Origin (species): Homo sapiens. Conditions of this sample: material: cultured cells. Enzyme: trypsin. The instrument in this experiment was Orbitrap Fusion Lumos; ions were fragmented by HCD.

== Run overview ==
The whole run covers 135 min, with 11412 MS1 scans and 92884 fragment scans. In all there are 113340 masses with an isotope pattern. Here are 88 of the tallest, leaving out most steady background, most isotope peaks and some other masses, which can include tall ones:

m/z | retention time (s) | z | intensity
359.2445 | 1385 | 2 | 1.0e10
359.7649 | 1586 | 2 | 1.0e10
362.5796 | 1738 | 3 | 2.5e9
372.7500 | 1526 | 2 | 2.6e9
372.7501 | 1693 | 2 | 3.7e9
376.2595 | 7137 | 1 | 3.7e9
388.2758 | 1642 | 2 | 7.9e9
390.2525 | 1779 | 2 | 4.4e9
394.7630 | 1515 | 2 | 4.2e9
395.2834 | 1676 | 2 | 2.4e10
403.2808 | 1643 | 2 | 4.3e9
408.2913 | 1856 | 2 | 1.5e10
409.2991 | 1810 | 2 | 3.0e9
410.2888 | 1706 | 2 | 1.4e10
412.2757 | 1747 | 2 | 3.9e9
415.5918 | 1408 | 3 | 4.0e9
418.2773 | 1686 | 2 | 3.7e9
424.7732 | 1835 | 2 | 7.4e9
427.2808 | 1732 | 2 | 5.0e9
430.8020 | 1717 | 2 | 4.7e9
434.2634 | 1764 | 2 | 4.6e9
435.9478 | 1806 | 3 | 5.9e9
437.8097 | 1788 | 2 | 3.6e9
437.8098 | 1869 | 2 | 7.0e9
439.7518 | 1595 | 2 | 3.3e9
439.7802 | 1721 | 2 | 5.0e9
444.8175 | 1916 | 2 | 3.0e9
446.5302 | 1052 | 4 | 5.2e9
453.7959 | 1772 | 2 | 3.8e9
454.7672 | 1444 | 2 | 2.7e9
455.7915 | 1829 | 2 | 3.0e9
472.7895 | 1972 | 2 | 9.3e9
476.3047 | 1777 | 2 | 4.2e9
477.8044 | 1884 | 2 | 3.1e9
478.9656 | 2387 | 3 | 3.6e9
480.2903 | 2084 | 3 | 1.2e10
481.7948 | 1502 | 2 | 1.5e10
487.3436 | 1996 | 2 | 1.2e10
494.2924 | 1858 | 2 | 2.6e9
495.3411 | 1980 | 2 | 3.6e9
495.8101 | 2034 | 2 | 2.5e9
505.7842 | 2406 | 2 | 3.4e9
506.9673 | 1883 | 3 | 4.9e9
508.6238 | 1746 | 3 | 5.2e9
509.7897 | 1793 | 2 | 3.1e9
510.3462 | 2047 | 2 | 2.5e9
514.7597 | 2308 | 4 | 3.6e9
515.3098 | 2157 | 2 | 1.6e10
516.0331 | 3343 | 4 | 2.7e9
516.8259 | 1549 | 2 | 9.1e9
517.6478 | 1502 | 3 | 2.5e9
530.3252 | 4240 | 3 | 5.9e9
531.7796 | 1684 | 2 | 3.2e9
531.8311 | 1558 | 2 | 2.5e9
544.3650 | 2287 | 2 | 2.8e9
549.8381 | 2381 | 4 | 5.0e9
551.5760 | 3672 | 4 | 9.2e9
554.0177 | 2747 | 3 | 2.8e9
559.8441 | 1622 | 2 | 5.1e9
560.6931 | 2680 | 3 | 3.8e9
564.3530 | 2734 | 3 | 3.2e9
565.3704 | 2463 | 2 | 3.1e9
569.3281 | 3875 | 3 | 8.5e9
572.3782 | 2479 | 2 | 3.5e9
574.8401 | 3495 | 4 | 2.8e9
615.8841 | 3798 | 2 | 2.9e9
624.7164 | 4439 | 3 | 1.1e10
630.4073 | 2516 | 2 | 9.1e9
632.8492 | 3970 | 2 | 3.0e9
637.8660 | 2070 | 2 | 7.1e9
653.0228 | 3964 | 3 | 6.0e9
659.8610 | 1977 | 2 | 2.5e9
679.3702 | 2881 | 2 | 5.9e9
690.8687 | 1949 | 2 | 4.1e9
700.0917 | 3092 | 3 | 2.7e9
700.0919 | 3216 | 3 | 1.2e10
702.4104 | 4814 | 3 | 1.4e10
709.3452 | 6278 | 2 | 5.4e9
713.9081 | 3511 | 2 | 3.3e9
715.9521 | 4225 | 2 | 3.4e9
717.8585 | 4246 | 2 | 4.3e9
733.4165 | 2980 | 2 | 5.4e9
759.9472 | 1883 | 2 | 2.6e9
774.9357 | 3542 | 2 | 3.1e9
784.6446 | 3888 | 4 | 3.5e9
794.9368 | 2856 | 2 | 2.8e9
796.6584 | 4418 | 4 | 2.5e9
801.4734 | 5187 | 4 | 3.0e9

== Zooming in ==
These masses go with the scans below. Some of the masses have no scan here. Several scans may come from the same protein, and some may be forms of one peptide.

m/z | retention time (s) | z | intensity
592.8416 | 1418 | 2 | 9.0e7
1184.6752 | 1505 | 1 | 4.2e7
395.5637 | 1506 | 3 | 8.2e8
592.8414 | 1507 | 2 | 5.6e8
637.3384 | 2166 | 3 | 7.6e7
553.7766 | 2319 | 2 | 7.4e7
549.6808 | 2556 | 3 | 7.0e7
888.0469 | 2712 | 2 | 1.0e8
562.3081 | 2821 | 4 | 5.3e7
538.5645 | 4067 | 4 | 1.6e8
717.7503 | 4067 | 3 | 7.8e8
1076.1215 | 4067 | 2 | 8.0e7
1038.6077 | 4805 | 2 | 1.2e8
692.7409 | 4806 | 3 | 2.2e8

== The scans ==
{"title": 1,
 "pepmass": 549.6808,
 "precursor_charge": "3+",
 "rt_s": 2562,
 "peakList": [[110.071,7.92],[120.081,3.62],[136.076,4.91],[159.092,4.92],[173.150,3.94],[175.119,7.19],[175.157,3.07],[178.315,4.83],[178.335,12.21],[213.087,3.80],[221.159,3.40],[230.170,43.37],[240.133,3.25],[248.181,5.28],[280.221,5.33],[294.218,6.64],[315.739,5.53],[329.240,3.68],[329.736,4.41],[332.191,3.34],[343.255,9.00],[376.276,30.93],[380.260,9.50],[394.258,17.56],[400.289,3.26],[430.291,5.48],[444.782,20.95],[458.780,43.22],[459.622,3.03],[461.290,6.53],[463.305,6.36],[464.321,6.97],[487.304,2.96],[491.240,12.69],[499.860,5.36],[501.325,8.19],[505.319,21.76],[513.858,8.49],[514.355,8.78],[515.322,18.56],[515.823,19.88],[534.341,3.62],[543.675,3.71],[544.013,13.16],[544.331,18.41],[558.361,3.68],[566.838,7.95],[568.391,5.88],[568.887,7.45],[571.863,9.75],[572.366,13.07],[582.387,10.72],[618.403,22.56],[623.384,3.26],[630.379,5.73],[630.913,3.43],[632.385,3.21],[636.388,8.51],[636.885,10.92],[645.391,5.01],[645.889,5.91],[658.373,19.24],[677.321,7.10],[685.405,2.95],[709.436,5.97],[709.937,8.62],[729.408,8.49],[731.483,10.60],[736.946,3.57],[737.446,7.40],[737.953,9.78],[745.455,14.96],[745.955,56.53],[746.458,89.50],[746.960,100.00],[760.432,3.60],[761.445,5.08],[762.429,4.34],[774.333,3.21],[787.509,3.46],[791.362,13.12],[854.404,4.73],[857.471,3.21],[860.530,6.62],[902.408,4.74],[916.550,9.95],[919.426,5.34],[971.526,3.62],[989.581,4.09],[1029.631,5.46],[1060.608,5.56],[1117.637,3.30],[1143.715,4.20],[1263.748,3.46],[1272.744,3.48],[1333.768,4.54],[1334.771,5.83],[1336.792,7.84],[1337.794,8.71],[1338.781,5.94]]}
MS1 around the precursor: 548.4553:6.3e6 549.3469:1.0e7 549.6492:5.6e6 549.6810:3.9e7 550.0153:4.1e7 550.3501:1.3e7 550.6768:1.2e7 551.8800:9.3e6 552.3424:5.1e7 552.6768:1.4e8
Rank 1: (tmt)-K(tmt)AEEILEK(tmt) - near certain, 99%
Assignments: y1 (376.276), y2 (505.319), y3 (618.403), y4 (731.483), y5 (860.530), y6 (989.581), y7 (1060.608), b1++ (294.218), b2++ (329.736), b3 (787.509), b3++ (394.258), b4 (916.550), b4++ (458.780), b5 (1029.631), b5++ (515.322), b6++ (571.863), b7++ (636.388), y2-H2O (487.304), precursor-H2O+++ (543.675), cleaved tag (230.170), b5++ M+1 (515.823), b6++ M+1 (572.366), b7++ M+1 (636.885)

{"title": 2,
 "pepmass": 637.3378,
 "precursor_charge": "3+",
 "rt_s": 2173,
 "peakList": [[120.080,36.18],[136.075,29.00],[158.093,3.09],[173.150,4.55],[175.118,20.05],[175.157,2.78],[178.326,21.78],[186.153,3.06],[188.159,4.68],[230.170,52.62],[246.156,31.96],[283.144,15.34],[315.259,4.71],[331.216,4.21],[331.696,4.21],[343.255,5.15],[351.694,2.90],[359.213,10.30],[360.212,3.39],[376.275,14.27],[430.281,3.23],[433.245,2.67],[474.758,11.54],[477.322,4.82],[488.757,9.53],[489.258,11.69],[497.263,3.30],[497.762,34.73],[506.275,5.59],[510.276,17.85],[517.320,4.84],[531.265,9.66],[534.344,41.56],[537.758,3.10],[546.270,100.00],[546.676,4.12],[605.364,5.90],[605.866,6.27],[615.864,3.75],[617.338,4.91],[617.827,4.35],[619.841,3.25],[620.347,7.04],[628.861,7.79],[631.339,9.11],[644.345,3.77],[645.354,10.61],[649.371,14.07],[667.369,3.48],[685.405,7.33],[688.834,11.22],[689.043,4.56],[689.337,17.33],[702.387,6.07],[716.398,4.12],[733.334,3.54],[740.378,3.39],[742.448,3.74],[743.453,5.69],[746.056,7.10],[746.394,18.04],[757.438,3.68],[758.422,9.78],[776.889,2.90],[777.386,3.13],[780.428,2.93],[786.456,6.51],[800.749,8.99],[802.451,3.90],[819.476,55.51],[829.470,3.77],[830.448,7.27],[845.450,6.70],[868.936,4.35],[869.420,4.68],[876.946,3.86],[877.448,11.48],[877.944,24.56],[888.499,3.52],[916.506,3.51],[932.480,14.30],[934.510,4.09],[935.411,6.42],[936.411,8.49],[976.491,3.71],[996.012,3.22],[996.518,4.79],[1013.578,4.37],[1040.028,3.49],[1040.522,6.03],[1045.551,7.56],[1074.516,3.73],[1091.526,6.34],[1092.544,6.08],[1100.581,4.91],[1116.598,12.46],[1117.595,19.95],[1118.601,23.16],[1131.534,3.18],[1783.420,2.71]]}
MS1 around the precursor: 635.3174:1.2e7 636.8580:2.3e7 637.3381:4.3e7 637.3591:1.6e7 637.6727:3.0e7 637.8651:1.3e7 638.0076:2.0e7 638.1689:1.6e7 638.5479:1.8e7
Rank 1: (tmt)-EFRGQEN(deam)GLDGTK(tmt) - near certain, 99%
Assignments: y1 (376.275), y2 (477.322), y3 (534.344), y4 (649.371), y6 (819.476), y7 (934.510), b1 (359.213), b2 (506.275), b3++ (331.696), b6 (976.491), b6++ (488.757), b7 (1091.526), b7++ (546.270), b10++ (688.834), y3-NH3 (517.320), y6-NH3 (802.451), y7-H2O (916.506), y8-H2O (1045.551), b3-NH3 (645.354), b4-NH3 (702.387), b4-NH3++ (351.694), b5-NH3 (830.448), b7-NH3 (1074.516), b7-NH3++ (537.758), b8-NH3 (1131.534), a1 (331.216), precursor-H2O+++ (631.339), int(FRGQ) (489.258), imm(F) (120.080), cleaved tag (230.170), b10++ M+1 (689.337)

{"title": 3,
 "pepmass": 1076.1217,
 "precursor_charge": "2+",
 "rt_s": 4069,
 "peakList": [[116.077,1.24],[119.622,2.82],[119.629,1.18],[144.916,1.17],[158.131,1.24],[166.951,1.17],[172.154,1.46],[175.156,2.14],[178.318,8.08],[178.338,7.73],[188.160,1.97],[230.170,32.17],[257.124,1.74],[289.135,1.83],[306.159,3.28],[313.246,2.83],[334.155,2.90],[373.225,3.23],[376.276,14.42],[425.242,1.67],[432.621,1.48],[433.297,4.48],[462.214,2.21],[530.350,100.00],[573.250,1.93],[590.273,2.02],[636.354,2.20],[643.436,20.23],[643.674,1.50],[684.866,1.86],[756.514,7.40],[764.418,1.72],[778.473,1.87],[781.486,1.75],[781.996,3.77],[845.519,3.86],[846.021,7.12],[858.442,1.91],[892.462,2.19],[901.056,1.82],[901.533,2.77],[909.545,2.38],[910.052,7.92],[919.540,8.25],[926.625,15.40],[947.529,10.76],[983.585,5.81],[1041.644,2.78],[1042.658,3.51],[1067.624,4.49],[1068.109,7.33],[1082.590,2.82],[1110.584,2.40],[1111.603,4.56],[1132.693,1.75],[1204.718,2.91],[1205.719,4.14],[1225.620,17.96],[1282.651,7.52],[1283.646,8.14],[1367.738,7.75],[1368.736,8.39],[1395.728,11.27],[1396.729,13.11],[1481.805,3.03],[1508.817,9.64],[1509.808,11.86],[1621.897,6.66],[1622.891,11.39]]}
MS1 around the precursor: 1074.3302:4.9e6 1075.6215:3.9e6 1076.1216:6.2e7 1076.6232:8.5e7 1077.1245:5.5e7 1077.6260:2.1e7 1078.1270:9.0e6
Rank 1: WFQQK(tmt)YDGIILPGK(tmt) - near certain, 99%
Assignments: y1 (376.276), y2 (433.297), y3 (530.350), y4 (643.436), y5 (756.514), y7 (926.625), y8 (1041.644), y9 (1204.718), y10++ (781.486), y11++ (845.519), y12++ (909.545), b2 (334.155), b3 (462.214), b4 (590.273), b5 (947.529), b6 (1110.584), b7 (1225.620), b8 (1282.651), b9 (1395.728), b10 (1508.817), b11 (1621.897), b4-NH3 (573.250), a2 (306.159), a5 (919.540), a9 (1367.738), int(QQ) (257.124), int(K(tmt)YD) (636.354), int(QK(tmt)YD) (764.418), cleaved tag (230.170), y11++ M+1 (846.021), y9 M+1 (1205.719), b8 M+1 (1283.646), a9 M+1 (1368.736), b9 M+1 (1396.729), b10 M+1 (1509.808), b11 M+1 (1622.891)

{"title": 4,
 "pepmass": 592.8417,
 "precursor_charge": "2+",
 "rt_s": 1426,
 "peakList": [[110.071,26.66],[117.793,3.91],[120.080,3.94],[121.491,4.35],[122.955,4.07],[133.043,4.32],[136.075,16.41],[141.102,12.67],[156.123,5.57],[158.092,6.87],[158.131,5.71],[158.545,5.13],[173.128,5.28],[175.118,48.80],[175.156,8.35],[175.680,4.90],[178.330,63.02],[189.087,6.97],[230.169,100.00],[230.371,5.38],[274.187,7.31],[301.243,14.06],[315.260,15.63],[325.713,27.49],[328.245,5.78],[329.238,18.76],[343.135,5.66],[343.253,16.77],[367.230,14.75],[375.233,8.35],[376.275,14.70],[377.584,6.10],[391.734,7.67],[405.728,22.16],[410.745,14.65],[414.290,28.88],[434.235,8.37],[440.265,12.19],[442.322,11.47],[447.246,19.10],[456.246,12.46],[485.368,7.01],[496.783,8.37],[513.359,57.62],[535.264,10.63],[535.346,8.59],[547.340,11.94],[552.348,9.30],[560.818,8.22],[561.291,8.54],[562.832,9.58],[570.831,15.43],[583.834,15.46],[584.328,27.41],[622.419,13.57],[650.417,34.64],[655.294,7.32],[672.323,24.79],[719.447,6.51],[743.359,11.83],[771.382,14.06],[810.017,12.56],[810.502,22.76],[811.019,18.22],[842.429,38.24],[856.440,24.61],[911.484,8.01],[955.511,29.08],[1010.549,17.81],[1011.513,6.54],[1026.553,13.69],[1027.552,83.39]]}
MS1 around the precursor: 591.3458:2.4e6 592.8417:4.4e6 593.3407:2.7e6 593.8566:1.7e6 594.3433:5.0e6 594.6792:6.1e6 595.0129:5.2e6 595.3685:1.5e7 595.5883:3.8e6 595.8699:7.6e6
Rank 1: (tmt)-IAVHC(cam)TVR - near certain, 99%
Assignments: y1 (175.118), y2 (274.187), y3 (375.233), y4 (535.264), y5 (672.323), y6 (771.382), y7 (842.429), b1 (343.253), b2 (414.290), b3 (513.359), b4 (650.417), b4++ (325.713), b5++ (405.728), b6 (911.484), b6++ (456.246), y1-NH3 (158.092), y5-NH3 (655.294), b6-H2O++ (447.246), b7-H2O++ (496.783), a1 (315.260), a3 (485.368), a4 (622.419), precursor-H2O++ (583.834), precursor-NH3++ (584.328), imm(H) (110.071), imm(C(cam)) (133.043), cleaved tag (230.169)

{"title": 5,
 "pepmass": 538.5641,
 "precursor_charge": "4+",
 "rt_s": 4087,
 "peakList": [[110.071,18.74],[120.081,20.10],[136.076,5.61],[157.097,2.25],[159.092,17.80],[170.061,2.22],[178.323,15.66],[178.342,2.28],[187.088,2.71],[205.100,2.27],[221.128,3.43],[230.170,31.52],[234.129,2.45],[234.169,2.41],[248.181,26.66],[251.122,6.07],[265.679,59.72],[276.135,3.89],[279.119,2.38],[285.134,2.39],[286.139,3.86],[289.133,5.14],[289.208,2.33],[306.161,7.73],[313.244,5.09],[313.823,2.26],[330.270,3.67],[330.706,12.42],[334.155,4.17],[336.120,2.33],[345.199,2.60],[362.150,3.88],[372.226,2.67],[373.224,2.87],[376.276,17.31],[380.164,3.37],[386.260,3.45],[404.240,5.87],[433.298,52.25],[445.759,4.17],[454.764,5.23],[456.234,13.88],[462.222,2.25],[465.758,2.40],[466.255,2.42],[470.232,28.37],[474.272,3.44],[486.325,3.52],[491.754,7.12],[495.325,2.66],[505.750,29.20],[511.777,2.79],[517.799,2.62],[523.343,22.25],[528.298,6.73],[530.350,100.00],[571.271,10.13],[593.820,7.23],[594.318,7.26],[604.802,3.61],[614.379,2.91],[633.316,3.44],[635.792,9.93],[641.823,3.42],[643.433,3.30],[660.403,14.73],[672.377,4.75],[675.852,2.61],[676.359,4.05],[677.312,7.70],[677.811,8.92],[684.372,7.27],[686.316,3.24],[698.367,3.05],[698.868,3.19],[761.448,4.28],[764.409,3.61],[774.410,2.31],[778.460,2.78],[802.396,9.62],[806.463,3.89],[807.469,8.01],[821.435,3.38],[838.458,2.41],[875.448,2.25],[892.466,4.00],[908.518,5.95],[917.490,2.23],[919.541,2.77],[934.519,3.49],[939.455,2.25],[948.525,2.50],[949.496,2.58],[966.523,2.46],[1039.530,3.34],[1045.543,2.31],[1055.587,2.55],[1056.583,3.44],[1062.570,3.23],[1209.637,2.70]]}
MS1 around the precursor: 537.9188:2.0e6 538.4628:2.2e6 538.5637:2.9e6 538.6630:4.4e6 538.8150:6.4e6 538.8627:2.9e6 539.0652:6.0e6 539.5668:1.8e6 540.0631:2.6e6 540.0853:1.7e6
The same neutral mass as scan 3, at another charge and at about the same time. Recurring here: scan 3's b2, y1, y2, y3 and y4.
Rank 1: WFQQK(tmt)YDGIILPGK(tmt) - near certain, 99%
Assignments: y1 (376.276), y2 (433.298), y3 (530.350), y3++ (265.679), y4 (643.433), b2 (334.155), b5++ (474.272), b8++ (641.823), b9++ (698.367), b5-NH3++ (465.758), b7-NH3++ (604.802), b8-NH3++ (633.316), a2 (306.161), int(DGI) (286.139), int(YDG) (336.120), int(QQK(tmt)) (614.379), int(FQQK(tmt)) (761.448), imm(F) (120.081), imm(Y) (136.076), imm(W) (159.092), cleaved tag (230.170), b9++ M+1 (698.868)

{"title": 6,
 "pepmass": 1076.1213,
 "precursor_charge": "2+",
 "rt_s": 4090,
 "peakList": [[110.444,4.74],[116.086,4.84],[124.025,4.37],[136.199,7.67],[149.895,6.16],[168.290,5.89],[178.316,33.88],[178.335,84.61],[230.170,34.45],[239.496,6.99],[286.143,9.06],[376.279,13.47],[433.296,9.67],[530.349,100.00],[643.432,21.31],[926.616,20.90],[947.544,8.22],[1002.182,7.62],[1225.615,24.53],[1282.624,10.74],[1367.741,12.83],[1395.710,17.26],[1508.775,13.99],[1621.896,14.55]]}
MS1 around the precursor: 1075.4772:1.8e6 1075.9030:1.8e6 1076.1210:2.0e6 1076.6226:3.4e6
The same neutral mass as scan 5, in a different charge state and at about the same time. Shared peaks include scan 5's y1, y2, y3 and y4.
Rank 1: WFQQK(tmt)YDGIILPGK(tmt) - near certain, 99%
Assignments: y1 (376.279), y2 (433.296), y3 (530.349), y4 (643.432), y7 (926.616), b5 (947.544), b7 (1225.615), b8 (1282.624), b9 (1395.710), b11 (1621.896), cleaved tag (230.170)

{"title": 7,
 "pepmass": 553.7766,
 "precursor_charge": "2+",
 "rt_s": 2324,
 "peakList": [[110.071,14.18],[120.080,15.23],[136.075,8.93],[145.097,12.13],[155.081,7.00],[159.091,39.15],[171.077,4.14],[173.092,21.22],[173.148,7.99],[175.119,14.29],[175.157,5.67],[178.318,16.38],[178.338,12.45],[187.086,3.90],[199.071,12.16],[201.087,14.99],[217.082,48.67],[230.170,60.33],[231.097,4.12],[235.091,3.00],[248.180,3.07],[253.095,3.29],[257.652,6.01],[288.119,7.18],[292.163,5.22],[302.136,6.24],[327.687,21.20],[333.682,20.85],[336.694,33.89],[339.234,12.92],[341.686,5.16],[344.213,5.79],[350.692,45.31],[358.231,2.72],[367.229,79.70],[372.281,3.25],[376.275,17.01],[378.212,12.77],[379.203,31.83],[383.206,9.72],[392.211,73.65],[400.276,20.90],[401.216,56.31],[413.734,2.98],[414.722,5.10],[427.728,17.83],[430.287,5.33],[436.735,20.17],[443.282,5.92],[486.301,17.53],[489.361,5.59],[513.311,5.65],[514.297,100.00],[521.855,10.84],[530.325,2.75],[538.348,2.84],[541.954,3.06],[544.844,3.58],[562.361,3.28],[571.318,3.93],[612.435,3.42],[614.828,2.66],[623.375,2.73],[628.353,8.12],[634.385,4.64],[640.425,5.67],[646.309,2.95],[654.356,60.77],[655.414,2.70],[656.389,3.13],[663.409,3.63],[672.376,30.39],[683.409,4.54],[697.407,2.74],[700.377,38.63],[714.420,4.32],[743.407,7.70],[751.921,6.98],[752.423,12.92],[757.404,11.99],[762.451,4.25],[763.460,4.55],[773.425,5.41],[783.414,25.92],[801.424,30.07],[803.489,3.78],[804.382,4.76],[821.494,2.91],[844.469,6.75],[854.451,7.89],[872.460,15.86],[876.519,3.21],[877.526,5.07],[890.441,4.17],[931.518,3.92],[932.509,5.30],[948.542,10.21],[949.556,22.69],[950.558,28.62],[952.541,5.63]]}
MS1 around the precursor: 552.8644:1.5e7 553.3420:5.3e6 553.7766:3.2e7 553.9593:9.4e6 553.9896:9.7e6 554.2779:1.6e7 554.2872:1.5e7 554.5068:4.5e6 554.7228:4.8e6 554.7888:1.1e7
Rank 1: (tmt)-HFWTAES - likely, 75%
Assignments: y2 (235.091), b1 (367.229), b2 (514.297), b3 (700.377), b4 (801.424), b4++ (401.216), b5 (872.460), b5++ (436.735), y2-H2O (217.082), y3-H2O (288.119), b4-H2O (783.414), b4-H2O++ (392.211), b5-H2O (854.451), b5-H2O++ (427.728), a1 (339.234), a2 (486.301), a3 (672.376), a4 (773.425), a5 (844.469), int(TA-CO) (145.097), int(TA-H2O) (155.081), int(TA) (173.092), int(AE) (201.087), int(TAE) (302.136), imm(H) (110.071), imm(F) (120.080), imm(W) (159.091), cleaved tag (230.170)

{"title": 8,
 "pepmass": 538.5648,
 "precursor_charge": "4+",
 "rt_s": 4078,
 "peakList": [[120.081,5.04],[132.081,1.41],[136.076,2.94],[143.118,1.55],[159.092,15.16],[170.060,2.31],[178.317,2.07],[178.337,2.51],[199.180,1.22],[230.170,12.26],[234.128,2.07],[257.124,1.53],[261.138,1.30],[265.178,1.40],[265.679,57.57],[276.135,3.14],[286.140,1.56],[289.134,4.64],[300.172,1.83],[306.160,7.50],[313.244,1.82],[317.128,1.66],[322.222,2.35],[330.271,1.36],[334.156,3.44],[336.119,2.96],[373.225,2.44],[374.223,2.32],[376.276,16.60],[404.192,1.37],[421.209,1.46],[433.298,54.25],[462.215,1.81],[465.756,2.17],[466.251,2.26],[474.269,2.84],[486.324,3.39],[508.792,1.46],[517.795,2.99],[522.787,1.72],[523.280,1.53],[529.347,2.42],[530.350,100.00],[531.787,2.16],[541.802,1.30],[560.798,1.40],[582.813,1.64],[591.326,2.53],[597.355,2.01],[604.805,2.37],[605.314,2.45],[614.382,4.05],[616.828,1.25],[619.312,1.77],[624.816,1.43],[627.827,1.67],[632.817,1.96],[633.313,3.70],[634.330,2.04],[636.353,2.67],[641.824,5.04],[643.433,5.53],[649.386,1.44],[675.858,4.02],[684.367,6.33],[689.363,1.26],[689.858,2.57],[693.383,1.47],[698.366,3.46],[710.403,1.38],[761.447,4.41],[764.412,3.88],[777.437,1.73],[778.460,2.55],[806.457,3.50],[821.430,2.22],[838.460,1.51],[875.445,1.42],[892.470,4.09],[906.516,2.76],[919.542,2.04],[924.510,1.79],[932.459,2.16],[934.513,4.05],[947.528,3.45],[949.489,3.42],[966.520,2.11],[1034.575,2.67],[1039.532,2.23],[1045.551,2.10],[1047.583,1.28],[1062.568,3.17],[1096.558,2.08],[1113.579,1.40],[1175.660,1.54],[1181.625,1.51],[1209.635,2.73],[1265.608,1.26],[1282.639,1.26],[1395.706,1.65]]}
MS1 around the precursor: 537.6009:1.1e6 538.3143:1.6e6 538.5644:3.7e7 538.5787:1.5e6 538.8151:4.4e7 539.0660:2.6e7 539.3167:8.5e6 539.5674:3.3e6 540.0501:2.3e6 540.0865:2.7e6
Same neutral mass as scan 3, in a different charge state and at about the same time. The peaks in common include that scan's b2, b3, b5, b8, y1, y2, y3 and y4.
Rank 1: WFQQK(tmt)YDGIILPGK(tmt) - near certain, 99%
Assignments: y1 (376.276), y2 (433.298), y3 (530.350), y3++ (265.679), y4 (643.433), y4++ (322.222), b2 (334.156), b3 (462.215), b5 (947.528), b5++ (474.269), b8 (1282.639), b8++ (641.824), b9++ (698.366), b5-NH3++ (465.756), b7-NH3++ (604.805), b8-NH3 (1265.608), b8-H2O++ (632.817), b8-NH3++ (633.313), b9-H2O++ (689.363), b9-NH3++ (689.858), a2 (306.160), a5 (919.542), int(QQ) (257.124), int(FQ) (276.135), int(DGI) (286.140), int(YDG) (336.119), int(FQQ) (404.192), int(QK(tmt)) (486.324), int(QQK(tmt)) (614.382), int(K(tmt)YD) (636.353), int(QK(tmt)Y) (649.386), int(FQQK(tmt)) (761.447), int(QK(tmt)YD) (764.412), imm(F) (120.081), imm(Y) (136.076), imm(W) (159.092), cleaved tag (230.170)

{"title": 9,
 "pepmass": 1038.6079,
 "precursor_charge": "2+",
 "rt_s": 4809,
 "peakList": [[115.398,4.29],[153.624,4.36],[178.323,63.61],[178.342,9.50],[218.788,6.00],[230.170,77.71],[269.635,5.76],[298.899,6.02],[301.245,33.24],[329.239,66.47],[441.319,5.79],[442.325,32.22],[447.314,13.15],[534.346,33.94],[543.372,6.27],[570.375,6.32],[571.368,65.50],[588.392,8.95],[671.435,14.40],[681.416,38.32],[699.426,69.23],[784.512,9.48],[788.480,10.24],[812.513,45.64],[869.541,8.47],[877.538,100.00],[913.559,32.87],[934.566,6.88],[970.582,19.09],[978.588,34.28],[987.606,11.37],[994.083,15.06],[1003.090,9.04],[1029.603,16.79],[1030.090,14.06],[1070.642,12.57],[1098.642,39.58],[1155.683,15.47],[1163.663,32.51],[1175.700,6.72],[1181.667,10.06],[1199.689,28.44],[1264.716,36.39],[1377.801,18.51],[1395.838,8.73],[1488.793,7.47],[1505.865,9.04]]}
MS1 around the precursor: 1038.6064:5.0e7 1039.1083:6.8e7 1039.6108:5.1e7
Rank 1: (tmt)-VLEQLTGQTPVFSK(tmt)A - near certain, 99%
Assignments: y2 (447.314), y3 (534.346), y4 (681.416), y6 (877.538), y7 (978.588), y9 (1163.663), y10 (1264.716), y11 (1377.801), y12 (1505.865), b1 (329.239), b2 (442.325), b3 (571.368), b4 (699.426), b5 (812.513), b6 (913.559), b7 (970.582), b8 (1098.642), b9 (1199.689), b14++ (994.083), a1 (301.245), a3 (543.372), a4 (671.435), a5 (784.512), a8 (1070.642), precursor-H2O++ (1029.603), cleaved tag (230.170)

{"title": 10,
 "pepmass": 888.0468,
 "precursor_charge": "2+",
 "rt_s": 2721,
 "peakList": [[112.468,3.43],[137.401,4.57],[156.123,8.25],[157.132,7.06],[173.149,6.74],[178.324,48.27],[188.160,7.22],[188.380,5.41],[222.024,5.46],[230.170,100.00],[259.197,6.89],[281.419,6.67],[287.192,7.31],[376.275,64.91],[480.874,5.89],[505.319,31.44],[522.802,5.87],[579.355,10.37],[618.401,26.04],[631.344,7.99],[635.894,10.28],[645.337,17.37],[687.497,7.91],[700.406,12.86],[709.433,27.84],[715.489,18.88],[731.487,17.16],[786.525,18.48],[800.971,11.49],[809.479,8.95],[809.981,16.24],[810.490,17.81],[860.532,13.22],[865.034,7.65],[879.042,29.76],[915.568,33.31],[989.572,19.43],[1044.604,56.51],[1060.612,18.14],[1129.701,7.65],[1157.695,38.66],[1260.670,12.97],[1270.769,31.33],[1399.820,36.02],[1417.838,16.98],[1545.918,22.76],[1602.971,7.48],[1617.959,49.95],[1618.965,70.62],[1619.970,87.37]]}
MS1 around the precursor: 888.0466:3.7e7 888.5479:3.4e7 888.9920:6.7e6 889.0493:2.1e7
Compared with scan 1, this peptide measures about 128.06 Da heavier. The peaks in common include that scan's y1, y2, y3, y4, y5, y6 and y7. Shifted by that mass, divided by the ion's charge: scan 1's b3 to 915.568 (b5 here), b4 to 1044.604 (b6 here), b4++ to 522.802 (b6++ here), b5 to 1157.695 (b7 here), b5++ to 579.355 (b7++ here).
Rank 1: (tmt)-GAK(tmt)AEEILEK(tmt) - near certain, 99%
Assignments: y1 (376.275), y2 (505.319), y3 (618.401), y4 (731.487), y5 (860.532), y6 (989.572), y7 (1060.612), y8++ (709.433), b1 (287.192), b3 (715.489), b4 (786.525), b5 (915.568), b6 (1044.604), b6++ (522.802), b7 (1157.695), b7++ (579.355), b8 (1270.769), b8++ (635.894), b9 (1399.820), b9++ (700.406), a1 (259.197), a3 (687.497), a7 (1129.701), precursor-H2O++ (879.042), cleaved tag (230.170)

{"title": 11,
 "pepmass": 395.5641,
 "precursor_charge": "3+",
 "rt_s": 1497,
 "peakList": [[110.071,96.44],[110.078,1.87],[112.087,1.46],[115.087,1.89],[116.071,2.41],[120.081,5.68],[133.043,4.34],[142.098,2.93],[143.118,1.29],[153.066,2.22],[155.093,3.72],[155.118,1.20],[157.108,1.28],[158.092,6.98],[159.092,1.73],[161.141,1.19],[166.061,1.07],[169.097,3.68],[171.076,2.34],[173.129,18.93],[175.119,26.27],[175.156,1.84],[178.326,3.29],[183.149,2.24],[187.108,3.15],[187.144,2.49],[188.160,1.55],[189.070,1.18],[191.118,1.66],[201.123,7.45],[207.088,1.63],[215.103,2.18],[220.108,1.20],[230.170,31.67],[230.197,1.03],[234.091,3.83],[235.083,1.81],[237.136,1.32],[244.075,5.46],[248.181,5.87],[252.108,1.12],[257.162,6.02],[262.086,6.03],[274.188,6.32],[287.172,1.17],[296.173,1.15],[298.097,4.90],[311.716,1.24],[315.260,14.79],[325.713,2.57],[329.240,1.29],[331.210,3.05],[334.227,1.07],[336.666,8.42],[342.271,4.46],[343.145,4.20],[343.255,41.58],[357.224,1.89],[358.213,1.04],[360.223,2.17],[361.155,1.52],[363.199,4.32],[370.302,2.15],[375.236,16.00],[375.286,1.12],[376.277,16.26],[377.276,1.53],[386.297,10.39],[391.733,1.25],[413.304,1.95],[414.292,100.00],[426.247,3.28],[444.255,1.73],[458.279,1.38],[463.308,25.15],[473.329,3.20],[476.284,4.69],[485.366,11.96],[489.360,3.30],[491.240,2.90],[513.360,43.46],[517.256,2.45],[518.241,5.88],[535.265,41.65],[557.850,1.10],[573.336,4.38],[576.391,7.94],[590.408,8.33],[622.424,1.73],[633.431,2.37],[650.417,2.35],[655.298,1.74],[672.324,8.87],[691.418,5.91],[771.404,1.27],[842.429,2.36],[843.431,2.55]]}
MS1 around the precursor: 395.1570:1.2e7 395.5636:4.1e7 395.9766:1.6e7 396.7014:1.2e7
Same neutral mass as scan 4, at another charge. The peaks in common include scan 4's b4, b4++, y1, y2, y3, y4, y5 and y7.
Rank 1: (tmt)-IAVHC(cam)TVR - near certain, 99%
Assignments: y1 (175.119), y2 (274.188), y3 (375.236), y4 (535.265), y5 (672.324), y5++ (336.666), y7 (842.429), b1 (343.255), b2 (414.292), b3 (513.360), b4 (650.417), b4++ (325.713), y1-H2O (157.108), y1-NH3 (158.092), y2-NH3 (257.162), y3-H2O (357.224), y3-NH3 (358.213), y4-H2O (517.256), y4-NH3 (518.241), y5-NH3 (655.298), a1 (315.260), a2 (386.297), a3 (485.366), a4 (622.424), int(TV-CO) (173.129), int(TV) (201.123), int(C(cam)T-CO) (234.091), int(VH) (237.136), int(C(cam)T-H2O) (244.075), int(C(cam)T) (262.086), int(HC(cam)) (298.097), int(C(cam)TV-H2O) (343.145), int(C(cam)TV) (361.155), imm(H) (110.071), imm(R-NH3) (112.087), imm(C(cam)) (133.043), cleaved tag (230.170), y7 M+1 (843.431)

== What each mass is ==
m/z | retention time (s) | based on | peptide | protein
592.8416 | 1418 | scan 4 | (tmt)-IAVHC(cam)TVR | RPL11
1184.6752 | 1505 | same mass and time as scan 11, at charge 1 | (tmt)-IAVHC(cam)TVR | RPL11
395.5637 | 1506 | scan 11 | (tmt)-IAVHC(cam)TVR | RPL11
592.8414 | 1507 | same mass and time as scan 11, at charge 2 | (tmt)-IAVHC(cam)TVR | RPL11
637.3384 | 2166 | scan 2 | (tmt)-EFRGQEN(deam)GLDGTK(tmt) | UBAP2L (or a close relative)
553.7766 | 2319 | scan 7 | (tmt)-HFWTAES (uncertain) | UBAP2L, if the peptide is right
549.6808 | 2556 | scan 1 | (tmt)-K(tmt)AEEILEK(tmt) | RPL11
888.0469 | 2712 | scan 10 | (tmt)-GAK(tmt)AEEILEK(tmt) | RPL11
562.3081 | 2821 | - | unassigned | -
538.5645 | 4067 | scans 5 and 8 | WFQQK(tmt)YDGIILPGK(tmt) | RPL11
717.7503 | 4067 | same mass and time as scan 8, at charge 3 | WFQQK(tmt)YDGIILPGK(tmt) | RPL11
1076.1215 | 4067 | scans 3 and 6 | WFQQK(tmt)YDGIILPGK(tmt) | RPL11
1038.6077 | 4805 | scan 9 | (tmt)-VLEQLTGQTPVFSK(tmt)A | RPL11
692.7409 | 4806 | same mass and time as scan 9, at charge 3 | (tmt)-VLEQLTGQTPVFSK(tmt)A | RPL11

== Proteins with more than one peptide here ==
- Scans 1, 3, 4, 5, 6, 8, 9, 10 and 11: 5 peptides of Large ribosomal subunit protein uL5 (RPL11, P62913). These scans cover residues 39-53, 68-85 and 165-178 of its 178 residues.